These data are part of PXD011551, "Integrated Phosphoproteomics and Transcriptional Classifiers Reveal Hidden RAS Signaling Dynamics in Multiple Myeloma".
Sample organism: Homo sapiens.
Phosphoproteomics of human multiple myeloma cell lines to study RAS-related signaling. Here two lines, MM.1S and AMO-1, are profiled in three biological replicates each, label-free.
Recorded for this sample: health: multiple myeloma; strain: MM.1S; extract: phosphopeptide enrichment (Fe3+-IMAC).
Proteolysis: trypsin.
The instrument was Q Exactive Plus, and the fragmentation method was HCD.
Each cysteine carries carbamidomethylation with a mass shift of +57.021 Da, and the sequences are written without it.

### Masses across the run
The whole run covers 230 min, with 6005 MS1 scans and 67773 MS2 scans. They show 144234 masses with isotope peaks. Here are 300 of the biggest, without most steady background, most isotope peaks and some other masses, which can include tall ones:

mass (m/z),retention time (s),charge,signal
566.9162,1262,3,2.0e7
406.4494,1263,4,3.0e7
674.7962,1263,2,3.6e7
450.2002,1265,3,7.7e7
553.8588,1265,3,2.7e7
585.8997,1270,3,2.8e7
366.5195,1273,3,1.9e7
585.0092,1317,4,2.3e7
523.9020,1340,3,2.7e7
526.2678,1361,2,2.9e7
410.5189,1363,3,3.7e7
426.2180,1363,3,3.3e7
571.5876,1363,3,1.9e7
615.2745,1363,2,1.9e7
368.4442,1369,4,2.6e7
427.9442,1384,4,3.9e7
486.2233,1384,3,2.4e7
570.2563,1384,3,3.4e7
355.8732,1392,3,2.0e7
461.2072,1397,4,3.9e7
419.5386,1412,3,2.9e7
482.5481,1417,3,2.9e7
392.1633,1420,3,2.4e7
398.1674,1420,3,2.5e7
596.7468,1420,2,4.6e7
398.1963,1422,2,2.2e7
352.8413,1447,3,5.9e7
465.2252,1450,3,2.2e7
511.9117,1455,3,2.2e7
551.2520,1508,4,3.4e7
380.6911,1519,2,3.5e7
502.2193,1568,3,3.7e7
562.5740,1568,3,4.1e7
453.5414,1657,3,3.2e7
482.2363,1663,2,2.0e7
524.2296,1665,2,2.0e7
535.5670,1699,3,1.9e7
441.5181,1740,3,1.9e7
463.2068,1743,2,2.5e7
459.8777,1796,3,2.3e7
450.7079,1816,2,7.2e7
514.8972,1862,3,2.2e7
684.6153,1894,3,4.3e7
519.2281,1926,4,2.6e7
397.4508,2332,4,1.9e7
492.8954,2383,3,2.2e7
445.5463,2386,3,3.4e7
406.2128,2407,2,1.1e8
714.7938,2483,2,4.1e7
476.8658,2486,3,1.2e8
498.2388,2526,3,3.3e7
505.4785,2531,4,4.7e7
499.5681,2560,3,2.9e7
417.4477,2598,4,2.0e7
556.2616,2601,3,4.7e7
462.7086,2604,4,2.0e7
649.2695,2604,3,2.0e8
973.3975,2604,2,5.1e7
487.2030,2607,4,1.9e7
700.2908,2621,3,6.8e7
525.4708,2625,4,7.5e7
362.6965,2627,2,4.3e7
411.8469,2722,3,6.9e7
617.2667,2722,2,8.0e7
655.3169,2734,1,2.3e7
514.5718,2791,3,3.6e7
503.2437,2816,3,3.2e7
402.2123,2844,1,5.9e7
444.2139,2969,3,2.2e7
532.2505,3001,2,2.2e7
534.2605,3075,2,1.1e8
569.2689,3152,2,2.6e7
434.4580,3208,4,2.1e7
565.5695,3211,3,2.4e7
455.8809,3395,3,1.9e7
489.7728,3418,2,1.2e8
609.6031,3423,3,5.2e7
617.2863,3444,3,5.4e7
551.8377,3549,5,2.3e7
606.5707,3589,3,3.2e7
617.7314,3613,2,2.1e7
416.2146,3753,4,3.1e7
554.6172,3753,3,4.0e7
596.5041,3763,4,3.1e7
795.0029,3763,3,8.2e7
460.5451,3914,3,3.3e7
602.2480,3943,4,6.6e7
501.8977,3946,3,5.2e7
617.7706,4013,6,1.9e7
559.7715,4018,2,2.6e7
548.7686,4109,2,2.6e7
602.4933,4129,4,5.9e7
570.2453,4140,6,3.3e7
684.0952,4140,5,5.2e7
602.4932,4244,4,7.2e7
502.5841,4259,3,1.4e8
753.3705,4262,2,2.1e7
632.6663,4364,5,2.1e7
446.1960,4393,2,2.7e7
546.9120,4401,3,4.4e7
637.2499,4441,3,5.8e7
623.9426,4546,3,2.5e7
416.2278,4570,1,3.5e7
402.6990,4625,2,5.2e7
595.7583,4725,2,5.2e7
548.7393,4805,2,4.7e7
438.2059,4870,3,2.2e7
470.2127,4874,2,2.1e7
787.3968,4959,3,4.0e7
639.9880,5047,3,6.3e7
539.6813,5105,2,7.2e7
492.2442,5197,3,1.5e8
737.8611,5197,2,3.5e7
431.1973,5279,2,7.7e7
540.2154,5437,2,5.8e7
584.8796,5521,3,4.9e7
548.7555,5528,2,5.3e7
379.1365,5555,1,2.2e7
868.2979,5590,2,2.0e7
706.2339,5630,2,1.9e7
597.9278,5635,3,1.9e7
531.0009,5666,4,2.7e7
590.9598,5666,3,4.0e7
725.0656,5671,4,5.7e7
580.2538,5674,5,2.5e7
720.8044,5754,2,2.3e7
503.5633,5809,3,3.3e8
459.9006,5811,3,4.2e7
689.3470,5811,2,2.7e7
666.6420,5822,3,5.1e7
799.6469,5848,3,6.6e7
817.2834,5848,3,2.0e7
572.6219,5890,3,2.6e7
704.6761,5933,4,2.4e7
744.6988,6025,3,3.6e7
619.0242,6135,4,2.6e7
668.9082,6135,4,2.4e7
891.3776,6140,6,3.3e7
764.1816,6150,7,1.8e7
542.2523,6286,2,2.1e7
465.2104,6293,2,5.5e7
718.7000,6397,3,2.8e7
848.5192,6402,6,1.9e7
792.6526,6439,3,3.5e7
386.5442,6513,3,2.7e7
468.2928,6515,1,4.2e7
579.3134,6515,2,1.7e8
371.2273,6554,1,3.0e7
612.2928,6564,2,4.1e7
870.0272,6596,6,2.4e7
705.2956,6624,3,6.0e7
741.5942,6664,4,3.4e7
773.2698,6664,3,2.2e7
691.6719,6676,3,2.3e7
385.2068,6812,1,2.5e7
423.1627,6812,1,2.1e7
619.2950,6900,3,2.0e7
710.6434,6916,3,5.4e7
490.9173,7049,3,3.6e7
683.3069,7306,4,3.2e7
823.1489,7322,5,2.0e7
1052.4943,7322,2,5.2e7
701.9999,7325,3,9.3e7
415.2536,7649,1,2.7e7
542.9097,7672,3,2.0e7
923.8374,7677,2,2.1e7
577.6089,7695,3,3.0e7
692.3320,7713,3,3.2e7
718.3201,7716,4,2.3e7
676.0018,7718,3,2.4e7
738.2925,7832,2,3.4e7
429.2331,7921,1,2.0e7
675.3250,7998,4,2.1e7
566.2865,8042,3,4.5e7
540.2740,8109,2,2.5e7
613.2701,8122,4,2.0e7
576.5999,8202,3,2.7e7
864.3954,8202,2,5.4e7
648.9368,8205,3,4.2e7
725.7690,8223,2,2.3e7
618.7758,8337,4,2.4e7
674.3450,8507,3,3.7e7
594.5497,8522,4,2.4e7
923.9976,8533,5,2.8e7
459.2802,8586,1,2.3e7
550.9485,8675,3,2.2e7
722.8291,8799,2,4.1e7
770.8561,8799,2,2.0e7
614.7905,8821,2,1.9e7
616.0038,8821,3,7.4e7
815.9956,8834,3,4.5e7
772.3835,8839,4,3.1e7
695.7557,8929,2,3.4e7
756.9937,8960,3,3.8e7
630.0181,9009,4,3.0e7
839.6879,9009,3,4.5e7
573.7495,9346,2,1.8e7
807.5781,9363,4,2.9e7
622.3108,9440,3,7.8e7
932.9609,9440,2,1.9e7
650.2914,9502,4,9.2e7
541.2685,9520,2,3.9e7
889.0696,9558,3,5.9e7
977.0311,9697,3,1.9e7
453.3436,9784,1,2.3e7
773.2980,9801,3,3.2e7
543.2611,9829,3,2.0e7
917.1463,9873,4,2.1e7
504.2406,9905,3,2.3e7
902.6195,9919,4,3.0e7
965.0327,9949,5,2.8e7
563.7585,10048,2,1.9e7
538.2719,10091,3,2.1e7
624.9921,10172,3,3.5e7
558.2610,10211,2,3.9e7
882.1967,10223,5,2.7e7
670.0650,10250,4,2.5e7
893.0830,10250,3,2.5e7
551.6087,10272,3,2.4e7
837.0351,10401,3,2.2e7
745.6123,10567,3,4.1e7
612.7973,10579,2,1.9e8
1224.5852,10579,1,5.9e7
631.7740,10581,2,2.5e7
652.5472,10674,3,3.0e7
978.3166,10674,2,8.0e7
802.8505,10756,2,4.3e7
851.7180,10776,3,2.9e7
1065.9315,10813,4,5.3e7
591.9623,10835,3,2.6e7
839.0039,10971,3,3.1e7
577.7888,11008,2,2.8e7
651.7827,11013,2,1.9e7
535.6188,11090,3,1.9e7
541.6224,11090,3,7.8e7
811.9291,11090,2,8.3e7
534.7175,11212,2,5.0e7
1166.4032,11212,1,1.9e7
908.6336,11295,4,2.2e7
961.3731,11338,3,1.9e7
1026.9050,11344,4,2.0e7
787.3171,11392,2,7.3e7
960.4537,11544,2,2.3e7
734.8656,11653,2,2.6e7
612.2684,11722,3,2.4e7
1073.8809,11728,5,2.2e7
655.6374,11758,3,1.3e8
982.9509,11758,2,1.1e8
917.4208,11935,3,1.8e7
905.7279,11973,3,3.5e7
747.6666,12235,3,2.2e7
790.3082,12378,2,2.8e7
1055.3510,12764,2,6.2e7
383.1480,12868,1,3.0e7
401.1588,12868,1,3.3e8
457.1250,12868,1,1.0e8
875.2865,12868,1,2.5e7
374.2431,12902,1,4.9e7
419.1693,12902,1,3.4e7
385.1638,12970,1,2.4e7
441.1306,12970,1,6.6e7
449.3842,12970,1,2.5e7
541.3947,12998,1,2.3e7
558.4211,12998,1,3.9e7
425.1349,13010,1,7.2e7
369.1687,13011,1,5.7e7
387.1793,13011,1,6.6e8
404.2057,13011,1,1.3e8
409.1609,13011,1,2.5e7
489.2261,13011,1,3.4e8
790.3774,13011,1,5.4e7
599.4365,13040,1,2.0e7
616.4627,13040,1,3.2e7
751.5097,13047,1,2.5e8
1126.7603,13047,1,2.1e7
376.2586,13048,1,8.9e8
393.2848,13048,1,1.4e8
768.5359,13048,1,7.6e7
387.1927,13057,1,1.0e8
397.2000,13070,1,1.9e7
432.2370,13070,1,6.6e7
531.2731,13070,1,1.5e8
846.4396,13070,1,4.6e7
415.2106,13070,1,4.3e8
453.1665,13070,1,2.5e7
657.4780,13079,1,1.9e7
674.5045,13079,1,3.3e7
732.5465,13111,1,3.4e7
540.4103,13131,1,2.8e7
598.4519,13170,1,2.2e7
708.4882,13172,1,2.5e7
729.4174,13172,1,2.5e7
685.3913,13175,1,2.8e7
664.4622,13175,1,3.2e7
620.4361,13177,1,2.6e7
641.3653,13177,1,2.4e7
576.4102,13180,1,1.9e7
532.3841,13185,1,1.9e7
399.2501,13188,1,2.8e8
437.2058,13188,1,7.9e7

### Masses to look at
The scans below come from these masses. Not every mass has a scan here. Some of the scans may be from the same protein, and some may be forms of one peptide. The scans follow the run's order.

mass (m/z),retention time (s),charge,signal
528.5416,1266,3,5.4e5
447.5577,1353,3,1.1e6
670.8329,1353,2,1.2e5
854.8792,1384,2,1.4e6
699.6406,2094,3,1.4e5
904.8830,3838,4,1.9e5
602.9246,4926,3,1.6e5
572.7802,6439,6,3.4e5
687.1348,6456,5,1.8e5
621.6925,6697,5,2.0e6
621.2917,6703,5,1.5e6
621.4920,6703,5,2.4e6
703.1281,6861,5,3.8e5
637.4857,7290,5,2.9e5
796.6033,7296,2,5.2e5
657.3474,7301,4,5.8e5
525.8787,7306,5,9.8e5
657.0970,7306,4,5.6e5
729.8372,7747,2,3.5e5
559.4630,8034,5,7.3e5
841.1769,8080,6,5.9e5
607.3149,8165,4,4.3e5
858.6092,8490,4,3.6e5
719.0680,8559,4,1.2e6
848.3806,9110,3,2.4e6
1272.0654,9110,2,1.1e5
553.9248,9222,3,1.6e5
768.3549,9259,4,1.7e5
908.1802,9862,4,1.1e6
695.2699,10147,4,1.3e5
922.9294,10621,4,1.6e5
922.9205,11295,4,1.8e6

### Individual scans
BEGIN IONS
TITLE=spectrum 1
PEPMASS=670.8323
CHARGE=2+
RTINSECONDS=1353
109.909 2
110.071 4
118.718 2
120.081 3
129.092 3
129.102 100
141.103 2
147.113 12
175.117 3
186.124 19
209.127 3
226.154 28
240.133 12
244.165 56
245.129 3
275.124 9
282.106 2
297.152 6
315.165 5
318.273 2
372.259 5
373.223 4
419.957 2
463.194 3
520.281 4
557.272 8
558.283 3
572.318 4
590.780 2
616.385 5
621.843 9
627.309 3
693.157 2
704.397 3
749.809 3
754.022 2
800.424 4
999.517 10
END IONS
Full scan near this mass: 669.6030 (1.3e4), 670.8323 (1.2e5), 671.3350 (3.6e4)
First choice: GKEKDS[+79.9663]PFKPK
Confidence: 0.99
What each peak is:
129.102: y1-H2O
244.165: y2
226.154: y2-H2O
186.124: b2
147.113: y1
999.517: b9-H3PO4
621.843: p-H3PO4++
297.152: b3-H2O
315.165: b3
616.385: y5
372.259: y3
373.223: int. PFK
800.424: y7-H3PO4
558.283: b5
120.081: immonium F
627.309: b6-H3PO4

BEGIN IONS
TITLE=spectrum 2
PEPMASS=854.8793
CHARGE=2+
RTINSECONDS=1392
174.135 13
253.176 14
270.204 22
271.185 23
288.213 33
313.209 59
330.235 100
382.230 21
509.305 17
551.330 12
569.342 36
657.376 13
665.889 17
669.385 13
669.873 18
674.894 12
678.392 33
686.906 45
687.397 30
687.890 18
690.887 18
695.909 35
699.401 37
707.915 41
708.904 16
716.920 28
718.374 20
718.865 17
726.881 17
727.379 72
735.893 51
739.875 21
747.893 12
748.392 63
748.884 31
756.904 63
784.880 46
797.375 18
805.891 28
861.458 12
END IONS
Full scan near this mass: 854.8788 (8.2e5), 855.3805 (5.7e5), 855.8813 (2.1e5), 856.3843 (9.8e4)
First choice: no confident match

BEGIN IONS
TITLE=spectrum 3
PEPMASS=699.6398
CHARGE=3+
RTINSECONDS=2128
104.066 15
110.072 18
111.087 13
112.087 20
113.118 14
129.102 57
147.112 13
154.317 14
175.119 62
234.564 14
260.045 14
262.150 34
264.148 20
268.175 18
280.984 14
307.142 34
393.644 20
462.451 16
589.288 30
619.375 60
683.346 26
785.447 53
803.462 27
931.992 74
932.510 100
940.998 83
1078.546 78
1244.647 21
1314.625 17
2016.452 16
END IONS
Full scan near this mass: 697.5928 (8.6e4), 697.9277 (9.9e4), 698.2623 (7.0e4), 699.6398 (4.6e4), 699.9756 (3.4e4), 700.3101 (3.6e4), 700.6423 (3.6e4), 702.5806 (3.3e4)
First choice: none found

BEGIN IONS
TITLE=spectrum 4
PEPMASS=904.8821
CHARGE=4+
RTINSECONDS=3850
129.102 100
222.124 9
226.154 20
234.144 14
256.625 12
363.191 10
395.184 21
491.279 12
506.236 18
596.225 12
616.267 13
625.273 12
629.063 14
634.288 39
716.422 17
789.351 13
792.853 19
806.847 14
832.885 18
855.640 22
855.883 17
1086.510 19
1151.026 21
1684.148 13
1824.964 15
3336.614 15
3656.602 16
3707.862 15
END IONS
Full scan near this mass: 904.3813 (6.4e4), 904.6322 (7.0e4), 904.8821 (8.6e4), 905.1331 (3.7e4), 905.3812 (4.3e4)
First choice: unknown

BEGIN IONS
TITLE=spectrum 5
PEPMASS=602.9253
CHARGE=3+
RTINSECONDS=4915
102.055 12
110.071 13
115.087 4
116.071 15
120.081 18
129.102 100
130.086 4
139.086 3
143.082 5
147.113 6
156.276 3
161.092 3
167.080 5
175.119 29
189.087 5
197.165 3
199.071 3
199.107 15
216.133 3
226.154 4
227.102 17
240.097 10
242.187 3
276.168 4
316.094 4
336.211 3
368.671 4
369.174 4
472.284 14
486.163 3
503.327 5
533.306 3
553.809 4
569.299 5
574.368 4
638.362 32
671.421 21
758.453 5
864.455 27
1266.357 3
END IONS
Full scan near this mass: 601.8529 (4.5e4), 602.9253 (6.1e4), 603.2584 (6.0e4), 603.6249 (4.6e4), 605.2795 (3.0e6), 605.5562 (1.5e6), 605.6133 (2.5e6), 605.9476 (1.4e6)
First choice: STS[+79.9663]MDSGSSESPASLKR
Confidence: 0.25
Other contenders: STSMDSGSS[+79.9663]ESPASLKR 0.20; STSMDSGS[+79.9663]SESPASLKR 0.20; STSMDS[+79.9663]GSSESPASLKR 0.20
What each peak is (best match):
175.119: y1
671.421: y6
102.055: immonium E
189.087: b2
503.327: y4
758.453: y7
574.368: y5
161.092: a2
336.211: y6++

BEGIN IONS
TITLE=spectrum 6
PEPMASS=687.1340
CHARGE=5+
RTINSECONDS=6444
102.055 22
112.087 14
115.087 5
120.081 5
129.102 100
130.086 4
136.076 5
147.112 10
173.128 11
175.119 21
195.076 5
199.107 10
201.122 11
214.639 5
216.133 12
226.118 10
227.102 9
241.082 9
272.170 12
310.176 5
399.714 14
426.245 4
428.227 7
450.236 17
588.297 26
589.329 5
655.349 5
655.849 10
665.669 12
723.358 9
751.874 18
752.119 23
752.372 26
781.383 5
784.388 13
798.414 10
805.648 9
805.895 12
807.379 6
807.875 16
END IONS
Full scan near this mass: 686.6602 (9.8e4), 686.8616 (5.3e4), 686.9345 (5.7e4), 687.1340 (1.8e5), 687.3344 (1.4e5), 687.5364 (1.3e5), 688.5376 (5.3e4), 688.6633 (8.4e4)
First choice: LSKDLDRPESQS[+79.9663]PKRPPEDFETPSGERPR selected as M+1
Confidence: 0.65
Other contenders: LSKDLDRPES[+79.9663]QSPKRPPEDFETPSGERPR selected as M+1 0.20
What each peak is (best match):
588.297: y10++
102.055: immonium E
175.119: y1
450.236: y8++
807.875: y14++ 13C
399.714: y7++
112.087: immonium R-NH3
665.669: y17+++
272.170: y2
173.128: a2
201.122: b2
798.414: y7
807.379: y14++
120.081: immonium F
781.383: y7-NH3
214.639: y3++

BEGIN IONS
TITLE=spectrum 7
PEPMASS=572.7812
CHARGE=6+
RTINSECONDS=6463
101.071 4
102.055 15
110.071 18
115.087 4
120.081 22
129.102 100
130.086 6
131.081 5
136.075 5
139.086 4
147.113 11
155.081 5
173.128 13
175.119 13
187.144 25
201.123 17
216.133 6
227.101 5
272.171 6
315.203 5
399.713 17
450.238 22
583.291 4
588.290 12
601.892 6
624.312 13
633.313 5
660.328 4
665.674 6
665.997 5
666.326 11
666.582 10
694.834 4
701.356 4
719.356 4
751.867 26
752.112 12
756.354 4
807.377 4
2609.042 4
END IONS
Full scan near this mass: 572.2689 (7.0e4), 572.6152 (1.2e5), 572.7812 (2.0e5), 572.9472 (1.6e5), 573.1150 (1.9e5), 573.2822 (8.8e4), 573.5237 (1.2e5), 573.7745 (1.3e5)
First choice: LSKDLDRPESQS[+79.9663]PKRPPEDFETPSGERPR selected as M+1
Confidence: 0.70
Other contenders: LSKDLDRPES[+79.9663]QSPKRPPEDFETPSGERPR selected as M+1 0.20
What each peak is (best match):
120.081: immonium F
450.238: y8++
201.123: b2
399.713: y7++
102.055: immonium E
173.128: a2
175.119: y1
624.312: int. PSGERP
588.290: y10++
272.171: y2
665.674: y17+++
633.313: y16+++
807.377: y14++
701.356: y6
101.071: immonium Q

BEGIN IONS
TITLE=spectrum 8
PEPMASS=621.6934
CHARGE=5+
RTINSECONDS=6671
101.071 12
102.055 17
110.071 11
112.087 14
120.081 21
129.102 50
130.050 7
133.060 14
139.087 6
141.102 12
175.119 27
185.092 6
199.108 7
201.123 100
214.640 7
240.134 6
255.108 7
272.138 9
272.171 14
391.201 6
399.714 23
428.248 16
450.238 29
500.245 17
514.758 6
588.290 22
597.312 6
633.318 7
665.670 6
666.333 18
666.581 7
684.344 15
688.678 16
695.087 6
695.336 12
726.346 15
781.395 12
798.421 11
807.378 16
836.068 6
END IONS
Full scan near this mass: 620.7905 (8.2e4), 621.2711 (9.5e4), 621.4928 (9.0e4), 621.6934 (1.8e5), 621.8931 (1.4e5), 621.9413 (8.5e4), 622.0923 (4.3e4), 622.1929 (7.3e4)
First choice: DLDRPESQS[+79.9663]PKRPPEDFETPSGERPR selected as M+2
Confidence: 0.75
Other contenders: DLDRPES[+79.9663]QSPKRPPEDFETPSGERPR selected as M+2 0.15
What each peak is (best match):
201.123: a2
450.238: y8++
175.119: y1
399.714: y7++
588.290: y10++
120.081: immonium F
500.245: b4
102.055: immonium E
807.378: y14++
726.346: b6
684.344: y6-NH3
112.087: immonium R-NH3
272.171: y2
101.071: immonium Q
781.395: y7-NH3
798.421: y7
214.640: y3++
633.318: y16+++
199.108: int. TP
391.201: y7-NH3++
514.758: y9++
597.312: y5-NH3
665.670: y17+++
185.092: int. PS

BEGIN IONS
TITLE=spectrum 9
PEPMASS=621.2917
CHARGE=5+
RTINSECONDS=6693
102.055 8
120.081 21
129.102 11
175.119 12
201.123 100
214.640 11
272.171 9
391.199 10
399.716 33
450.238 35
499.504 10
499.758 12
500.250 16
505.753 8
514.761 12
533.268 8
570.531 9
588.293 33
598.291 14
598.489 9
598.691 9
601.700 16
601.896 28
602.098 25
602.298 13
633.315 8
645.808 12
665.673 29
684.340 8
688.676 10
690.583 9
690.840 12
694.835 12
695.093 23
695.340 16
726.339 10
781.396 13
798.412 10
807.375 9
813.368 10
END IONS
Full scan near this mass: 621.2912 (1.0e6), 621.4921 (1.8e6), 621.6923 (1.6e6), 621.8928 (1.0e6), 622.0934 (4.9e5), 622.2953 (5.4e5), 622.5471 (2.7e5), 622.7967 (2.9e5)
First choice: DLDRPESQS[+79.9663]PKRPPEDFETPSGERPR
Confidence: 0.95
What each peak is:
201.123: a2
450.238: y8++
399.716: y7++
588.293: y10++
665.673: y17+++
601.896: p-H3PO4^5 13C
602.098: p-H3PO4^5 13C2
120.081: immonium F
601.700: p-H3PO4^5
500.250: b4
602.298: p-H3PO4^5 13C3
781.396: y7-NH3
645.808: y11++
514.761: y9++
175.119: y1
214.640: y3++
726.339: b6
813.368: b7
798.412: y7
391.199: y7-NH3++
272.171: y2
807.375: y14++
505.753: y9-H2O++
633.315: y16+++
684.340: y6-NH3
102.055: immonium E

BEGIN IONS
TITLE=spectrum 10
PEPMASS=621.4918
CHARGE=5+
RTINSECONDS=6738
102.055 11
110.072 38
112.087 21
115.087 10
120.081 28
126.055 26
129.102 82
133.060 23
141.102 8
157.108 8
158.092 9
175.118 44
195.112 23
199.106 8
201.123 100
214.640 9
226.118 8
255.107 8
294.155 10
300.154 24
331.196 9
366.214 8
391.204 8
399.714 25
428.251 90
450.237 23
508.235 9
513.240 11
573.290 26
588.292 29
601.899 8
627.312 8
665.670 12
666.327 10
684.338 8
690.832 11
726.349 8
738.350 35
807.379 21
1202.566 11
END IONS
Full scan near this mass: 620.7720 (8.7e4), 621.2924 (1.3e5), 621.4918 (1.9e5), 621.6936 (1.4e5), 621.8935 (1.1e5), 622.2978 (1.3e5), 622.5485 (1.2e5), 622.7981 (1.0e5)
First choice: DLDRPESQS[+79.9663]PKRPPEDFETPSGERPR selected as M+1
Confidence: 0.70
Other contenders: DLDRPES[+79.9663]QSPKRPPEDFETPSGERPR selected as M+1 0.20
What each peak is (best match):
201.123: a2
175.118: y1
588.292: y10++
120.081: immonium F
399.714: y7++
450.237: y8++
807.379: y14++
112.087: immonium R-NH3
665.670: y17+++
102.055: immonium E
214.640: y3++
158.092: y1-NH3
391.204: y7-NH3++
157.108: y1-H2O
684.338: y6-NH3

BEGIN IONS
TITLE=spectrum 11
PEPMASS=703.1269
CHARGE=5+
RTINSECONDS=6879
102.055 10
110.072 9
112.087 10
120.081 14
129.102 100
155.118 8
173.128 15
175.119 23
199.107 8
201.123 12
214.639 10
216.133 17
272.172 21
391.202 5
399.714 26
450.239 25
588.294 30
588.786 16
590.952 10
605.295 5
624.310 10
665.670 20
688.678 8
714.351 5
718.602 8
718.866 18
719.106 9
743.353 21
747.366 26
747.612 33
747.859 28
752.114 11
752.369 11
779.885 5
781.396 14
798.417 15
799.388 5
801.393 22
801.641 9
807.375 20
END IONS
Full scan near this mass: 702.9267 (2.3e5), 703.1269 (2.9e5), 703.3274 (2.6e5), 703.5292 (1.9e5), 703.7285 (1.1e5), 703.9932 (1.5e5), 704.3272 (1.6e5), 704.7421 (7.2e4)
First choice: LSKDLDRPES[+79.9663]QS[+79.9663]PKRPPEDFETPSGERPR selected as M+1
Confidence: 0.70
Other contenders: LS[+79.9663]KDLDRPESQS[+79.9663]PKRPPEDFETPSGERPR selected as M+1 0.15
What each peak is (best match):
588.294: y10++
399.714: y7++
450.239: y8++
175.119: y1
272.172: y2
807.375: y14++
665.670: y17+++
798.417: y7
173.128: a2
120.081: immonium F
781.396: y7-NH3
201.123: b2
624.310: int. PSGERP
112.087: immonium R-NH3
102.055: immonium E
214.639: y3++
391.202: y7-NH3++

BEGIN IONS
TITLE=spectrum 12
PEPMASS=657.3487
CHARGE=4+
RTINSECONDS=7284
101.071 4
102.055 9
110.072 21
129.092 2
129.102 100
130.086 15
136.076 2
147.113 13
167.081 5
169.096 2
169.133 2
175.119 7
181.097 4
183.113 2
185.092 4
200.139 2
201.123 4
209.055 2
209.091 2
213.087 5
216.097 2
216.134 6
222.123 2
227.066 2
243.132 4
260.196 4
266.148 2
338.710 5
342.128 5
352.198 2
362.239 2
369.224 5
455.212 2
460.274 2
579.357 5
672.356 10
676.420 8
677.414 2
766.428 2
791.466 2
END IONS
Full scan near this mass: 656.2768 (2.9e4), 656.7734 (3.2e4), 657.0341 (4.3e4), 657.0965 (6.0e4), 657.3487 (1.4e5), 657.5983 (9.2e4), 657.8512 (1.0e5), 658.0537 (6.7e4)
First choice: AKTS[+79.9663]PVKSNTPAAHLEIKPDELAK selected as M+1
Confidence: 0.30
Other contenders: AKTSPVKSNT[+79.9663]PAAHLEIKPDELAK selected as M+1 0.20; AKTSPVKS[+79.9663]NTPAAHLEIKPDELAK selected as M+1 0.05
What each peak is (best match):
129.102: y1-H2O
110.072: immonium H
130.086: y1-NH3
147.113: y1
672.356: y6
102.055: immonium E
342.128: int. PDE
201.123: y2-NH3
200.139: b2
183.113: b2-NH3
455.212: int. PDEL
766.428: y14++
460.274: y4

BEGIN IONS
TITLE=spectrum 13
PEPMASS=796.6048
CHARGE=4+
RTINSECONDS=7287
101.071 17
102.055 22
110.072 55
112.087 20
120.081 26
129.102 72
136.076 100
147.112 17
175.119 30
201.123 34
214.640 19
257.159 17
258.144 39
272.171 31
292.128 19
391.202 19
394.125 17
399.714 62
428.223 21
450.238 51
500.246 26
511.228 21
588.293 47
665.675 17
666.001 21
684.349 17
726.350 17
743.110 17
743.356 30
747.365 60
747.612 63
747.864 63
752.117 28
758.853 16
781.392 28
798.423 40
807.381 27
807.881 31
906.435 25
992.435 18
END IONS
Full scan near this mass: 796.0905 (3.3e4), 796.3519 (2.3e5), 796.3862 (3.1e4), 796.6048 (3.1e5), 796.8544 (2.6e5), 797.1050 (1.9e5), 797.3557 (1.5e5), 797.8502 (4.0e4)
First choice: DLDRPES[+79.9663]QS[+79.9663]PKRPPEDFETPSGERPR selected as M+1
Confidence: 0.90
What each peak is:
399.714: y7++
450.238: y8++
588.293: y10++
798.423: y7
201.123: a2
807.881: y14++ 13C
272.171: y2
175.119: y1
781.392: y7-NH3
807.381: y14++
500.246: b4
120.081: immonium F
102.055: immonium E
112.087: immonium R-NH3
391.202: y7-NH3++
214.640: y3++
684.349: y6-NH3
665.675: y17+++
101.071: immonium Q
758.853: y13++

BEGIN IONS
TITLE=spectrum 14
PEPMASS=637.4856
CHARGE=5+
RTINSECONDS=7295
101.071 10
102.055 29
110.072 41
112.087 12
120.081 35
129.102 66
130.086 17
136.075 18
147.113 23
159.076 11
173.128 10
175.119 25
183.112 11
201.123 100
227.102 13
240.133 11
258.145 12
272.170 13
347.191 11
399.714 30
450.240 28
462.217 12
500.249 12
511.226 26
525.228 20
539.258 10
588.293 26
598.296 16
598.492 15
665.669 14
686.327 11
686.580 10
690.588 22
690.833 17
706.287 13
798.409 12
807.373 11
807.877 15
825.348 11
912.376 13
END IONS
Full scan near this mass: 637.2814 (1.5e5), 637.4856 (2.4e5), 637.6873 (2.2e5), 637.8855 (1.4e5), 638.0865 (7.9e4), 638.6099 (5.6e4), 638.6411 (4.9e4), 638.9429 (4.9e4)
First choice: DLDRPES[+79.9663]QS[+79.9663]PKRPPEDFETPSGERPR selected as M+1
Confidence: 0.90
What each peak is:
201.123: a2
120.081: immonium F
399.714: y7++
102.055: immonium E
450.240: y8++
588.293: y10++
175.119: y1
807.877: y14++ 13C
665.669: y17+++
227.102: int. PE
272.170: y2
798.409: y7
112.087: immonium R-NH3
462.217: b8-H3PO4++
500.249: b4
825.348: b13-NH3++
807.373: y14++
101.071: immonium Q

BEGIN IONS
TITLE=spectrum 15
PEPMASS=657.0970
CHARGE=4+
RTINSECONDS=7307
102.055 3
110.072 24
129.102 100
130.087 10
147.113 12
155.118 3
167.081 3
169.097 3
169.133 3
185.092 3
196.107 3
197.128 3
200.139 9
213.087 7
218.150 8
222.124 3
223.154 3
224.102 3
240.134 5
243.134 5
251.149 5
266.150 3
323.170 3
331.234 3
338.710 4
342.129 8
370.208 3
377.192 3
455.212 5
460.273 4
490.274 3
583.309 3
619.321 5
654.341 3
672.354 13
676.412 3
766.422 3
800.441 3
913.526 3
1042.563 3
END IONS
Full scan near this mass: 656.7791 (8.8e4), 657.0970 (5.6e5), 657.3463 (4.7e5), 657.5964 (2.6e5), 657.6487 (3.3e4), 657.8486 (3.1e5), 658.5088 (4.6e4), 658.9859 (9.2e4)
First choice: AKTS[+79.9663]PVKSNTPAAHLEIKPDELAK
Confidence: 0.45
Other contenders: AKTSPVKSNT[+79.9663]PAAHLEIKPDELAK 0.30; AKTSPVKS[+79.9663]NTPAAHLEIKPDELAK 0.10; AKT[+79.9663]SPVKSNTPAAHLEIKPDELAK 0.05
What each peak is (best match):
129.102: y1-H2O
110.072: immonium H
672.354: y6
147.113: y1
130.087: y1-NH3
200.139: b2
218.150: y2
342.129: int. PDE
619.321: int. PAAHLE
455.212: int. PDEL
240.134: int. PAA
460.273: y4
102.055: immonium E
654.341: y6-H2O
913.526: y8
331.234: y3
800.441: y7
766.422: y14++
370.208: b4-H3PO4
377.192: int. PAAH
1042.563: y9
222.124: y4-NH3++
490.274: int. PAAHL

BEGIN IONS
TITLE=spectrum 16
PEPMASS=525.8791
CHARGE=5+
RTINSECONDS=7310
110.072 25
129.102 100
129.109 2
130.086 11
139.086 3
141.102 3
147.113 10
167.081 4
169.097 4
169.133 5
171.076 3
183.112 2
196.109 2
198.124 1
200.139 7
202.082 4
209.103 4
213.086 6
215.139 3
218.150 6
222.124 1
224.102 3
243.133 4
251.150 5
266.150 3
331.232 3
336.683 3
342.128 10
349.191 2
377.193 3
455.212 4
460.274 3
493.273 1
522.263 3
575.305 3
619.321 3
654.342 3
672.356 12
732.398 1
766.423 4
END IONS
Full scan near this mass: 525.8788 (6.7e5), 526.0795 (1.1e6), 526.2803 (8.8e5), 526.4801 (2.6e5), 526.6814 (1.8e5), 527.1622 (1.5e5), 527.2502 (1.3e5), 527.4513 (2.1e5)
First choice: AKTS[+79.9663]PVKSNTPAAHLEIKPDELAK
Confidence: 0.45
Other contenders: AKTSPVKSNT[+79.9663]PAAHLEIKPDELAK 0.30; AKTSPVKS[+79.9663]NTPAAHLEIKPDELAK 0.10; AKT[+79.9663]SPVKSNTPAAHLEIKPDELAK 0.05
What each peak is (best match):
129.102: y1-H2O
110.072: immonium H
672.356: y6
130.086: y1-NH3
342.128: int. PDE
147.113: y1
200.139: b2
218.150: y2
766.423: y14++
455.212: int. PDEL
460.274: y4
619.321: int. PAAHLE
331.232: y3
377.193: int. PAAH
336.683: y6++
654.342: y6-H2O
575.305: y5
183.112: b2-NH3
493.273: int. HLEI

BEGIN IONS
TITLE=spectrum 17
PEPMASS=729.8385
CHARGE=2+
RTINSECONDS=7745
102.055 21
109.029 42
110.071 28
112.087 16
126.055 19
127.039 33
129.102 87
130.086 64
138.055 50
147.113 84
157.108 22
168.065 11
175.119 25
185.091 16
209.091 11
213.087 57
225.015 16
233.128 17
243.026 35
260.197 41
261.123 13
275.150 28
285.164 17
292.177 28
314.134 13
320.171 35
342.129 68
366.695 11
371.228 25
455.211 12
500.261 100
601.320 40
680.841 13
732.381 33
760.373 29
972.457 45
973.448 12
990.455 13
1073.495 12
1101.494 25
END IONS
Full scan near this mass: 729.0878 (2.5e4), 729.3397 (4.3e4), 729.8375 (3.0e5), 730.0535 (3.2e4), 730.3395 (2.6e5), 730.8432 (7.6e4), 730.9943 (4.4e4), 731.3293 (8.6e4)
First choice: RYPT[+79.9663]PYPDELK
Confidence: 0.99
What each peak is:
500.261: b4-H3PO4
129.102: y1-H2O
147.113: y1
342.129: int. PDE
130.086: y1-NH3
213.087: int. PD
972.457: b8-H3PO4
260.197: y2
601.320: y5
320.171: b2
760.373: b6-H3PO4
292.177: a2
1101.494: b9-H3PO4
371.228: y3-H2O
102.055: immonium E
233.128: int. YP-CO
112.087: immonium R-NH3
185.091: int. PD-CO
680.841: p-H3PO4++
261.123: int. YP
455.211: int. PDEL

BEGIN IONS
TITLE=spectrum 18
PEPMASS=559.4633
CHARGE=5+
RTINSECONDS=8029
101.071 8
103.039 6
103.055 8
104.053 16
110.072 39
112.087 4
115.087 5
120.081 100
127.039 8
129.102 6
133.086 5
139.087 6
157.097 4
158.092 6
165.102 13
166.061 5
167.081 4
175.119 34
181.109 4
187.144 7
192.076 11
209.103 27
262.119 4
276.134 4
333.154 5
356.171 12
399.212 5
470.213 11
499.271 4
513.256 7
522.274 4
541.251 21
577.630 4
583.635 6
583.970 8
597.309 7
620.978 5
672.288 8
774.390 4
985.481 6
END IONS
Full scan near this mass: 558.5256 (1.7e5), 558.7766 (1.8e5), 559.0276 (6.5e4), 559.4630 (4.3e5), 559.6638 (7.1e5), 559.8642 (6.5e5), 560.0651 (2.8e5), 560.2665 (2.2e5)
First choice: AHFNAMFQPSS[+79.9663]PTRRPGFSPTSHR
Confidence: 0.60
Other contenders: AHFNAMFQPS[+79.9663]SPTRRPGFSPTSHR 0.15; AHFNAMFQPSSPTRRPGFS[+79.9663]PTSHR 0.10; AHFNAMFQPSSPT[+79.9663]RRPGFSPTSHR 0.05
What each peak is (best match):
120.081: immonium F
110.072: immonium H
175.119: y1
209.103: b2
541.251: b5
104.053: immonium M
356.171: b3
470.213: b4
101.071: immonium Q
672.288: b6
597.309: y5
513.256: a5
985.481: y9
158.092: y1-NH3
399.212: y3
333.154: int. FNA
181.109: a2
112.087: immonium R-NH3
262.119: int. FN
499.271: y13+++
276.134: int. FQ

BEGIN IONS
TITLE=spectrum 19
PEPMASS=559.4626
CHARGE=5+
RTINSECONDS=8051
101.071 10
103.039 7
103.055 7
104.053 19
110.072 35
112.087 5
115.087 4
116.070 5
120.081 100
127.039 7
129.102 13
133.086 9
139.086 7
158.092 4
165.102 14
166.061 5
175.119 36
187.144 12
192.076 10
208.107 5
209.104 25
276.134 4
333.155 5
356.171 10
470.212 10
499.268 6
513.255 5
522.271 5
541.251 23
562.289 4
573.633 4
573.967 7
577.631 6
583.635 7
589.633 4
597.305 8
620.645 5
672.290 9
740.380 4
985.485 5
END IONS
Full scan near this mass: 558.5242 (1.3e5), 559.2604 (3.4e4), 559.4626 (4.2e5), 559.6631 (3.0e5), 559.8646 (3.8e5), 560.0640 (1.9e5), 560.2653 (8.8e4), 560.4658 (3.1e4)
First choice: AHFNAMFQPSS[+79.9663]PTRRPGFSPTSHR
Confidence: 0.55
Other contenders: AHFNAMFQPS[+79.9663]SPTRRPGFSPTSHR 0.15; AHFNAMFQPSSPTRRPGFS[+79.9663]PTSHR 0.10; AHFNAMFQPSSPT[+79.9663]RRPGFSPTSHR 0.05
What each peak is (best match):
120.081: immonium F
175.119: y1
110.072: immonium H
209.104: b2
541.251: b5
104.053: immonium M
101.071: immonium Q
356.171: b3
470.212: b4
672.290: b6
597.305: y5
499.268: y13+++
513.255: a5
985.485: y9
112.087: immonium R-NH3
333.155: int. FNA
158.092: y1-NH3
562.289: y10-H2O++
276.134: int. FQ

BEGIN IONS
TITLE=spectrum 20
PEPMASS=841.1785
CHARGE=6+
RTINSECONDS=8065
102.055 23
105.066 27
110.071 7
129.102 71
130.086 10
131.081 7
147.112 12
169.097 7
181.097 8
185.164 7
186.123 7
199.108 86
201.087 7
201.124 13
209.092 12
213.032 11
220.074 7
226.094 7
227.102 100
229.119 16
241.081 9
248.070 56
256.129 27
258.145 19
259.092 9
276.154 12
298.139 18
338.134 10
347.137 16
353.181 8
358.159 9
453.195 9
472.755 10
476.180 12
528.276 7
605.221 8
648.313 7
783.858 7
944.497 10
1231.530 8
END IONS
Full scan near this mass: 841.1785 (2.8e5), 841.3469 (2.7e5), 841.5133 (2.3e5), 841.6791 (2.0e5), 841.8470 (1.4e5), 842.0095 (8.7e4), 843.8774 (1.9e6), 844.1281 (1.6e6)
First choice: no confident match

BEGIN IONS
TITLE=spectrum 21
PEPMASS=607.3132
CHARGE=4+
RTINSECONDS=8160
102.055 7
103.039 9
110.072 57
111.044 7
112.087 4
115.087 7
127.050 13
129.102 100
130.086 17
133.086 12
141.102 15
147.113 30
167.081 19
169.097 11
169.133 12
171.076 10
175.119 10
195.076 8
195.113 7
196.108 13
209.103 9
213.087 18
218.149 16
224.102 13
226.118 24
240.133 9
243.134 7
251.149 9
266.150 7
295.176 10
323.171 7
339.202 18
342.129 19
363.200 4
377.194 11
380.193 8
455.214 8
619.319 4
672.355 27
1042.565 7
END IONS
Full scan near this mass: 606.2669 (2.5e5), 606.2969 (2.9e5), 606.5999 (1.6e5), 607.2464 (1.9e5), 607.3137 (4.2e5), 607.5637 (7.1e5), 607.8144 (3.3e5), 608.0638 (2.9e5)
First choice: TS[+79.9663]PVKSNTPAAHLEIKPDELAK
Confidence: 0.40
Other contenders: TSPVKSNT[+79.9663]PAAHLEIKPDELAK 0.15
What each peak is (best match):
129.102: y1-H2O
110.072: immonium H
147.113: y1
672.355: y6
342.129: int. PDE
130.086: y1-NH3
218.149: y2
377.194: int. PAAH
171.076: b2-H3PO4
240.133: int. PAA
455.214: int. PDEL
380.193: int. HLE
102.055: immonium E
1042.565: y9
619.319: int. PAAHLE

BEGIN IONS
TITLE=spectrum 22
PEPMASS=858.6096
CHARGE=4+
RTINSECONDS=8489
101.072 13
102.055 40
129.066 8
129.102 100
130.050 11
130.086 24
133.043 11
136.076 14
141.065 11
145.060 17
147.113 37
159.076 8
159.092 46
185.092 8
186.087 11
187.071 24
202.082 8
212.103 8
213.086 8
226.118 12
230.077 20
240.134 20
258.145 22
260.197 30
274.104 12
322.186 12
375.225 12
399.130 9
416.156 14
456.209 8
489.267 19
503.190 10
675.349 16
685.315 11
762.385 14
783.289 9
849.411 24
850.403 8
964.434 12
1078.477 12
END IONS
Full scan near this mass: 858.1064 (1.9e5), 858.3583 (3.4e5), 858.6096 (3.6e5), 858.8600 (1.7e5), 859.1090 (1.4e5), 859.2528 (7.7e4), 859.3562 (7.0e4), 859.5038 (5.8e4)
First choice: KES[+79.9663]ETQCQTENKYDSVSGEANDSSWNDIK selected as M+2
Confidence: 0.60
Other contenders: KESET[+79.9663]QCQTENKYDSVSGEANDSSWNDIK selected as M+2 0.10; KESETQCQTENKYDS[+79.9663]VSGEANDSSWNDIK selected as M+2 0.05; KESETQCQTENKYDSVS[+79.9663]GEANDSSWNDIK selected as M+2 0.05
What each peak is (best match):
129.102: y1-H2O
159.092: immonium W
102.055: immonium E
147.113: y1
260.197: y2
849.411: y7
130.086: y1-NH3
187.071: int. GE
258.145: b2
230.077: int. ND
240.134: b2-H2O
489.267: y4
145.060: int. SG
675.349: y5
762.385: y6
416.156: int. WND
136.076: immonium Y
101.072: immonium Q
964.434: y8
375.225: y3
274.104: int. SGE
1078.477: y9
685.315: b6-H3PO4
186.087: int. AN
133.043: immonium C(cam)
503.190: int. SWND
783.289: b6
202.082: int. ND-CO
456.209: b4-H3PO4
159.076: int. GE-CO

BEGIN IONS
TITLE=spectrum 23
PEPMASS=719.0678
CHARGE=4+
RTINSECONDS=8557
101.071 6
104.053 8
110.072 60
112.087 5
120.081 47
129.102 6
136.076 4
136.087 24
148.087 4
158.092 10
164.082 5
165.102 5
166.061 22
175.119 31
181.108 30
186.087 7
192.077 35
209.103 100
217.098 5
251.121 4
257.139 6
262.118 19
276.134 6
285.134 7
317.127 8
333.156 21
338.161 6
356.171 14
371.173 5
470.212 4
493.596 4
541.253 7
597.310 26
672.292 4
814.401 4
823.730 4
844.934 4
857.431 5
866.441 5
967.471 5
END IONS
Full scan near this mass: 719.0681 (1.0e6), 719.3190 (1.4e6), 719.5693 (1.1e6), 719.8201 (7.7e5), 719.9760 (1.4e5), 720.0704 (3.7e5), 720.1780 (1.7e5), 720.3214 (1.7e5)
First choice: AHFNAMFQPSS[+79.9663]PTRRPGFS[+79.9663]PTSHR
Confidence: 0.60
Other contenders: AHFNAMFQPS[+79.9663]SPTRRPGFS[+79.9663]PTSHR 0.20; AHFNAMFQPSSPT[+79.9663]RRPGFS[+79.9663]PTSHR 0.05
What each peak is (best match):
209.103: b2
110.072: immonium H
120.081: immonium F
175.119: y1
181.108: a2
597.310: y5
333.156: int. FNA
262.118: int. FN
356.171: b3
158.092: y1-NH3
104.053: immonium M
317.127: int. NAM
186.087: int. NA
541.253: b5
285.134: int. HF
101.071: immonium Q
276.134: int. FQ
257.139: int. HF-CO
338.161: b3-H2O
112.087: immonium R-NH3
967.471: y9-H3PO4
470.212: b4
672.292: b6

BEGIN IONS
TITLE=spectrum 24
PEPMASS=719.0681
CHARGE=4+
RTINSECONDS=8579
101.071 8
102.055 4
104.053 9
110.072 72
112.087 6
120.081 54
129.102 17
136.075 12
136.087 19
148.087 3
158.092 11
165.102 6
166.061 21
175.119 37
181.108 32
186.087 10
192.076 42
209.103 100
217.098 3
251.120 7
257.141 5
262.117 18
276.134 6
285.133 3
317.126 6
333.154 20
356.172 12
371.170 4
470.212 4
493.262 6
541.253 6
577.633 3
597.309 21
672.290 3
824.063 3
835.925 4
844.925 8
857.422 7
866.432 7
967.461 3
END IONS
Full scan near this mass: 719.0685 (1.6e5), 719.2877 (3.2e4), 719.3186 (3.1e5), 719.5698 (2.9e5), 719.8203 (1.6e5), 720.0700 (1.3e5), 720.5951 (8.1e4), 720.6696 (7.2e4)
First choice: AHFNAMFQPSS[+79.9663]PTRRPGFS[+79.9663]PTSHR
Confidence: 0.55
Other contenders: AHFNAMFQPS[+79.9663]SPTRRPGFS[+79.9663]PTSHR 0.15; AHFNAMFQPS[+79.9663]S[+79.9663]PTRRPGFSPTSHR 0.05
What each peak is (best match):
209.103: b2
110.072: immonium H
120.081: immonium F
175.119: y1
181.108: a2
597.309: y5
333.154: int. FNA
262.117: int. FN
356.172: b3
158.092: y1-NH3
186.087: int. NA
104.053: immonium M
101.071: immonium Q
317.126: int. NAM
541.253: b5
276.134: int. FQ
112.087: immonium R-NH3
257.141: int. HF-CO
470.212: b4
672.290: b6
285.133: int. HF
967.461: y9-H3PO4

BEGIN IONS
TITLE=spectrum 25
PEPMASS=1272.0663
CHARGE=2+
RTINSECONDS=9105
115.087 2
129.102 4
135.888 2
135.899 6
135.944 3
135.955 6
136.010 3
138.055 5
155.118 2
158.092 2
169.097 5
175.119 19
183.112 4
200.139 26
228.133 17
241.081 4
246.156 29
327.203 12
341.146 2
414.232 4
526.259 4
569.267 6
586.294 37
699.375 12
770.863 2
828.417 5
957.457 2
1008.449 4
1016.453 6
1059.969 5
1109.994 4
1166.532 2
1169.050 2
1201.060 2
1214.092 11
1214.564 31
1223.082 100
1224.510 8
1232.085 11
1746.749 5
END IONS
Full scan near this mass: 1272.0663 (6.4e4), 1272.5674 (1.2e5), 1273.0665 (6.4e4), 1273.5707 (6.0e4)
First choice: NLVSPAYCTQES[+79.9663]REEIPGGEAR
Confidence: 0.55
Other contenders: NLVSPAYCT[+79.9663]QESREEIPGGEAR 0.30
What each peak is (best match):
1223.082: p-H3PO4++
586.294: y6
246.156: y2
200.139: a2
175.119: y1
228.133: b2
699.375: y7
327.203: b3
1016.453: y18-H3PO4++
569.267: y6-NH3
169.097: int. PA
1059.969: y19-H3PO4++
1746.749: b15-H3PO4
828.417: y8
414.232: b4
341.146: int. PGGE
957.457: y9
770.863: y14-H3PO4++
158.092: y1-NH3

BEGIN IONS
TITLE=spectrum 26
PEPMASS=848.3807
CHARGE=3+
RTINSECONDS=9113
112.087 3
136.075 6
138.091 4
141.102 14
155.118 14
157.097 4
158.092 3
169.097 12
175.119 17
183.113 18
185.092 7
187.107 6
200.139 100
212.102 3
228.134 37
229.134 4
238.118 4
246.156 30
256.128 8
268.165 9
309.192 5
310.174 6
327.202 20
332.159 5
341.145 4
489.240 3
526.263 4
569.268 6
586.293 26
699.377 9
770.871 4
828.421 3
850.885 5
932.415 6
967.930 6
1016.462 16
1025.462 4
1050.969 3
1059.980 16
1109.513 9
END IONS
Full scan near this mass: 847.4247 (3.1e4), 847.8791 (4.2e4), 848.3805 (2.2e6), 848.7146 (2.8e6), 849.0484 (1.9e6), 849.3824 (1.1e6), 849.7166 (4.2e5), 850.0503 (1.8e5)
First choice: NLVSPAYCTQES[+79.9663]REEIPGGEAR
Confidence: 0.60
Other contenders: NLVSPAYCT[+79.9663]QESREEIPGGEAR 0.35
What each peak is (best match):
200.139: a2
228.134: b2
246.156: y2
586.293: y6
327.202: b3
175.119: y1
1016.462: y18-H3PO4++
1059.980: y19-H3PO4++
141.102: int. PA-CO
169.097: int. PA
699.377: y7
268.165: int. IPG
1109.513: y20-H3PO4++
256.128: int. SPA
185.092: int. SP
187.107: int. VS
932.415: y16-H3PO4++
310.174: b3-NH3
569.268: y6-NH3
136.075: immonium Y
967.930: y17-H3PO4++
309.192: b3-H2O
850.885: y15-H3PO4++
332.159: int. PAY
770.871: y14-H3PO4++
238.118: int. SPA-H2O
341.145: int. PGGE
157.097: int. SP-CO
158.092: y1-NH3
112.087: immonium R-NH3
489.240: y5
828.421: y8
212.102: int. PGG

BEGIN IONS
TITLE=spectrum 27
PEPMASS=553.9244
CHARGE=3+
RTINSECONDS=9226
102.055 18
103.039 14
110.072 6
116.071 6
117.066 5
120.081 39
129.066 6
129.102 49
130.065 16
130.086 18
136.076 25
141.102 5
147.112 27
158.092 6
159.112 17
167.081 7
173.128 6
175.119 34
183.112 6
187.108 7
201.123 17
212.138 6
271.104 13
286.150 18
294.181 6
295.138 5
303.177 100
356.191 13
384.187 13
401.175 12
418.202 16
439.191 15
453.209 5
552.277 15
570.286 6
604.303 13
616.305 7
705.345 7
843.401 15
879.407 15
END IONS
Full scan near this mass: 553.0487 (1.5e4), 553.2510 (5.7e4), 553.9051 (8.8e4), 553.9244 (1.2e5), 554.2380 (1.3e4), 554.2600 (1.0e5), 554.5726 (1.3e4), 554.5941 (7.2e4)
First choice: SGS[+79.9663]GISVISSTSVDQR
Confidence: 0.45
Other contenders: S[+79.9663]GSGISVISSTSVDQR 0.35; SGSGIS[+79.9663]VISSTSVDQR 0.15
What each peak is (best match):
303.177: y2
175.119: y1
286.150: y2-NH3
159.112: int. SV-CO
201.123: int. IS
418.202: y3
879.407: y8
384.187: b5-H3PO4
271.104: b4-H3PO4
604.303: y5
401.175: y3-NH3
705.345: y6
187.108: int. SV
173.128: int. IS-CO
158.092: y1-NH3
570.286: b7-H3PO4
183.112: int. IS-H2O
117.066: a2

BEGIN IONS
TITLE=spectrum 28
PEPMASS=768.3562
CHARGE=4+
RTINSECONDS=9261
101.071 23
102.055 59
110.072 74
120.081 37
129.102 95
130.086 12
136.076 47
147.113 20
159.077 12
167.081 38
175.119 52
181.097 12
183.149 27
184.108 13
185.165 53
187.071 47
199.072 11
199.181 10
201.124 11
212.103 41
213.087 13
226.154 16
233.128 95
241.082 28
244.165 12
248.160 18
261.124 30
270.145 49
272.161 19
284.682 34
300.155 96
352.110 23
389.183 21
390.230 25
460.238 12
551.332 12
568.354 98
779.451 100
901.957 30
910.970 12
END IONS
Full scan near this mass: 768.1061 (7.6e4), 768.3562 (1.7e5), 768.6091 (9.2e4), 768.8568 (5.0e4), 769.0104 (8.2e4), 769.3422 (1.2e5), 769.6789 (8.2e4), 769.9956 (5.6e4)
First choice: ADLIPYQDS[+79.9663]PEGPDHSSASSGVPNPPKAR selected as M+1
Confidence: 0.35
Other contenders: ADLIPYQDSPEGPDHSS[+79.9663]ASSGVPNPPKAR selected as M+1 0.05; ADLIPY[+79.9663]QDSPEGPDHSSASSGVPNPPKAR selected as M+1 0.05; ADLIPYQDSPEGPDHSSAS[+79.9663]SGVPNPPKAR selected as M+1 0.05
What each peak is (best match):
779.451: y7
568.354: y5
300.155: b3
233.128: int. PY-CO
110.072: immonium H
102.055: immonium E
175.119: y1
136.076: immonium Y
187.071: b2
212.103: int. PN
284.682: y5++
261.124: int. PY
390.230: y7++
101.071: immonium Q
389.183: int. PYQ
272.161: a3
226.154: int. PK
184.108: int. PN-CO
213.087: int. PD
159.077: a2
551.332: y5-NH3

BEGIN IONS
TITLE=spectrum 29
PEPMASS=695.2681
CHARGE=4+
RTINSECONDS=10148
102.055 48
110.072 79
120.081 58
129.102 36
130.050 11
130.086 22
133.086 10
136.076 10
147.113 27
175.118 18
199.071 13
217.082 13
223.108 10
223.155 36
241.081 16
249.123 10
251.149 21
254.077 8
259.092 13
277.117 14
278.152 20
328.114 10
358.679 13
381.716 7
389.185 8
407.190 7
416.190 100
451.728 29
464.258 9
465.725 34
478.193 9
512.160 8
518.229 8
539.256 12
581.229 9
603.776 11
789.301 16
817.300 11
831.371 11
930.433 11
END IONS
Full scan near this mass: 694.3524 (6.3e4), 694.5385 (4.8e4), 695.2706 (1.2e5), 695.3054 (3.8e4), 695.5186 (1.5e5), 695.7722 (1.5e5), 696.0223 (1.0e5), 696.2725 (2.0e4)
First choice: HIVNHDDVFEES[+79.9663]EELS[+79.9663]SDEEMK
Confidence: 0.35
Other contenders: HIVNHDDVFEESEELS[+79.9663]S[+79.9663]DEEMK 0.35; HIVNHDDVFEES[+79.9663]EELSS[+79.9663]DEEMK 0.20
What each peak is (best match):
416.190: b7++
110.072: immonium H
120.081: immonium F
102.055: immonium E
129.102: y1-H2O
223.155: a2
465.725: b8++
147.113: y1
130.086: y1-NH3
251.149: b2
278.152: y2
241.081: int. EE-H2O
277.117: int. FE
358.679: b6++
259.092: int. EE
539.256: b9++
603.776: b10++
831.371: b7
930.433: b8
249.123: int. FE-CO
464.258: b4
389.185: y3-H2O
518.229: y4-H2O
407.190: y3

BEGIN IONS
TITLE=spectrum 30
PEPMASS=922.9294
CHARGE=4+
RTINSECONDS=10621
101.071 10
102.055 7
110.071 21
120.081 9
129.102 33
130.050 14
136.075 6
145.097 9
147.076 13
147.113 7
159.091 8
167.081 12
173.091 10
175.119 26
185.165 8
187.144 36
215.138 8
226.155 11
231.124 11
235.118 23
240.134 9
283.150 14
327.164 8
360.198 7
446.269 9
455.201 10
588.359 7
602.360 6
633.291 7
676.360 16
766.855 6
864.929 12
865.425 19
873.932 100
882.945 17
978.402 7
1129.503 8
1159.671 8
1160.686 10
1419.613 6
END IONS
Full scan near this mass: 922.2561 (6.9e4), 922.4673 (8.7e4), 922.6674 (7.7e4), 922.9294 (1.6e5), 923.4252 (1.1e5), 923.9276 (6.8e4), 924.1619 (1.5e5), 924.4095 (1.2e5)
First choice: TAATVFSKSFEQVS[+79.9663]GVTVPHNPSSAVGCGAGTDANR selected as M+2
Confidence: 0.10
Other contenders: TAAT[+79.9663]VFSKSFEQVSGVTVPHNPSSAVGCGAGTDANR selected as M+2 0.10; TAATVFS[+79.9663]KSFEQVSGVTVPHNPSSAVGCGAGTDANR selected as M+2 0.10; TAATVFSKS[+79.9663]FEQVSGVTVPHNPSSAVGCGAGTDANR selected as M+2 0.10
What each peak is (best match):
175.119: y1
110.071: immonium H
173.091: b2
101.071: immonium Q
120.081: immonium F
145.097: a2
327.164: b4-H2O
102.055: immonium E
978.402: y10
633.291: y6
360.198: y3
1419.613: y15

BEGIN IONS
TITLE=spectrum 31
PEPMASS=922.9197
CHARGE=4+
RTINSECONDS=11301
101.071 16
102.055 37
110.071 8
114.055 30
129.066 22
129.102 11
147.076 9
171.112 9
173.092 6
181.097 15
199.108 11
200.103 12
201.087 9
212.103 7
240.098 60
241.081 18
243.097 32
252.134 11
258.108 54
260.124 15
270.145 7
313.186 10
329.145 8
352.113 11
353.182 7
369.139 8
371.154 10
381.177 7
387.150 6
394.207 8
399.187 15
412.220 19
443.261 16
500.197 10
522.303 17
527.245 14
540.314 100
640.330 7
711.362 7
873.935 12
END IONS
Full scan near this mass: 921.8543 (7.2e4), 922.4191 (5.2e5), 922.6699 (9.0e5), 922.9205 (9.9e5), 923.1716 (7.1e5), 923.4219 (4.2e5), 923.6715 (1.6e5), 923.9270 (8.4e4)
First choice: no reliable match

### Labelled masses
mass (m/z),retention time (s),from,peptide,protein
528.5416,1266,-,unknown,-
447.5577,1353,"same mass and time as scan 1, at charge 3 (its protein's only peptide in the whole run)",GKEKDS[+79.9663]PFKPK,RBBP5 (rests on one peptide)
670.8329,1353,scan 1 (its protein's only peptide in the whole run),GKEKDS[+79.9663]PFKPK,RBBP5 (rests on one peptide)
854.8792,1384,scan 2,unknown,-
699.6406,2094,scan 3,unknown,-
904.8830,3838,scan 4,unknown,-
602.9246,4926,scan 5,STS[+79.9663]MDSGSSESPASLKR (site uncertain),ITSN1
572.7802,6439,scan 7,LSKDLDRPESQS[+79.9663]PKRPPEDFETPSGERPR selected as M+1 (site uncertain),GTF3C2
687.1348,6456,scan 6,LSKDLDRPESQS[+79.9663]PKRPPEDFETPSGERPR selected as M+1 (site uncertain),GTF3C2
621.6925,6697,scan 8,DLDRPESQS[+79.9663]PKRPPEDFETPSGERPR selected as M+2 (site uncertain),GTF3C2
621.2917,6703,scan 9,DLDRPESQS[+79.9663]PKRPPEDFETPSGERPR,GTF3C2
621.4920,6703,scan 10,DLDRPESQS[+79.9663]PKRPPEDFETPSGERPR selected as M+1 (site uncertain),GTF3C2
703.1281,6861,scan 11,LSKDLDRPES[+79.9663]QS[+79.9663]PKRPPEDFETPSGERPR selected as M+1 (site uncertain),GTF3C2
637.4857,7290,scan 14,DLDRPES[+79.9663]QS[+79.9663]PKRPPEDFETPSGERPR selected as M+1,GTF3C2
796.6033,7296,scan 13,DLDRPES[+79.9663]QS[+79.9663]PKRPPEDFETPSGERPR selected as M+1,GTF3C2
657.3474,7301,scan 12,AKTS[+79.9663]PVKSNTPAAHLEIKPDELAK selected as M+1 (only a guess),"SPATS2L, if the peptide is right"
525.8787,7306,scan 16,AKTS[+79.9663]PVKSNTPAAHLEIKPDELAK (site uncertain),SPATS2L
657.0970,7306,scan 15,AKTS[+79.9663]PVKSNTPAAHLEIKPDELAK (site uncertain),SPATS2L
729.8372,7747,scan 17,RYPT[+79.9663]PYPDELK,ERBIN
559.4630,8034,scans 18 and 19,AHFNAMFQPSS[+79.9663]PTRRPGFSPTSHR (site uncertain),GTF3C2
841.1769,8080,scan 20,unknown,-
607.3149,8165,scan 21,TS[+79.9663]PVKSNTPAAHLEIKPDELAK (only a guess),"SPATS2L, if the peptide is right"
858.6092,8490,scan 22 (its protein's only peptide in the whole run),KES[+79.9663]ETQCQTENKYDSVSGEANDSSWNDIK selected as M+2 (site uncertain),EIF2AK3 (rests on one peptide)
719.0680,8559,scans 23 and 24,AHFNAMFQPSS[+79.9663]PTRRPGFS[+79.9663]PTSHR (site uncertain),GTF3C2
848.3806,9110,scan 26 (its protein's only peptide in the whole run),NLVSPAYCTQES[+79.9663]REEIPGGEAR (site uncertain),TXLNG (rests on one peptide)
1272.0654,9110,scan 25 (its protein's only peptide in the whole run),NLVSPAYCTQES[+79.9663]REEIPGGEAR (site uncertain),TXLNG (rests on one peptide)
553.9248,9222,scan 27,SGS[+79.9663]GISVISSTSVDQR (site uncertain),ITSN1
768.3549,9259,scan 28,ADLIPYQDS[+79.9663]PEGPDHSSASSGVPNPPKAR selected as M+1 (only a guess),"GTF3C2, if the peptide is right"
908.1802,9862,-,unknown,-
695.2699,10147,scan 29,HIVNHDDVFEES[+79.9663]EELS[+79.9663]SDEEMK (site uncertain),ERBIN
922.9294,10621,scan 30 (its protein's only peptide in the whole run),TAATVFSKSFEQVS[+79.9663]GVTVPHNPSSAVGCGAGTDANR selected as M+2 (only a guess),"HYCC1, if the peptide is right (rests on one peptide)"
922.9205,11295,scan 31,unknown,-

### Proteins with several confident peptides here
- Scans 5 and 27: 2 peptides of Intersectin-1 (ITSN1, Q15811). These scans cover residues 313-328 and 976-992 of its 1721 residues.
- Scans 6, 7, 8, 9, 10, 11, 13, 14, 18, 19 and 23: 3 peptides of General transcription factor 3C polypeptide 2 (GTF3C2, Q8WUA4). These scans cover residues 156-184 and 883-906 of its 911 residues. Scans 24 and 28 may belong here too.
- Scans 17 and 29: 2 peptides of Erbin (ERBIN, Q96RT1). These scans cover residues 482-492 and 587-608 of its 1412 residues.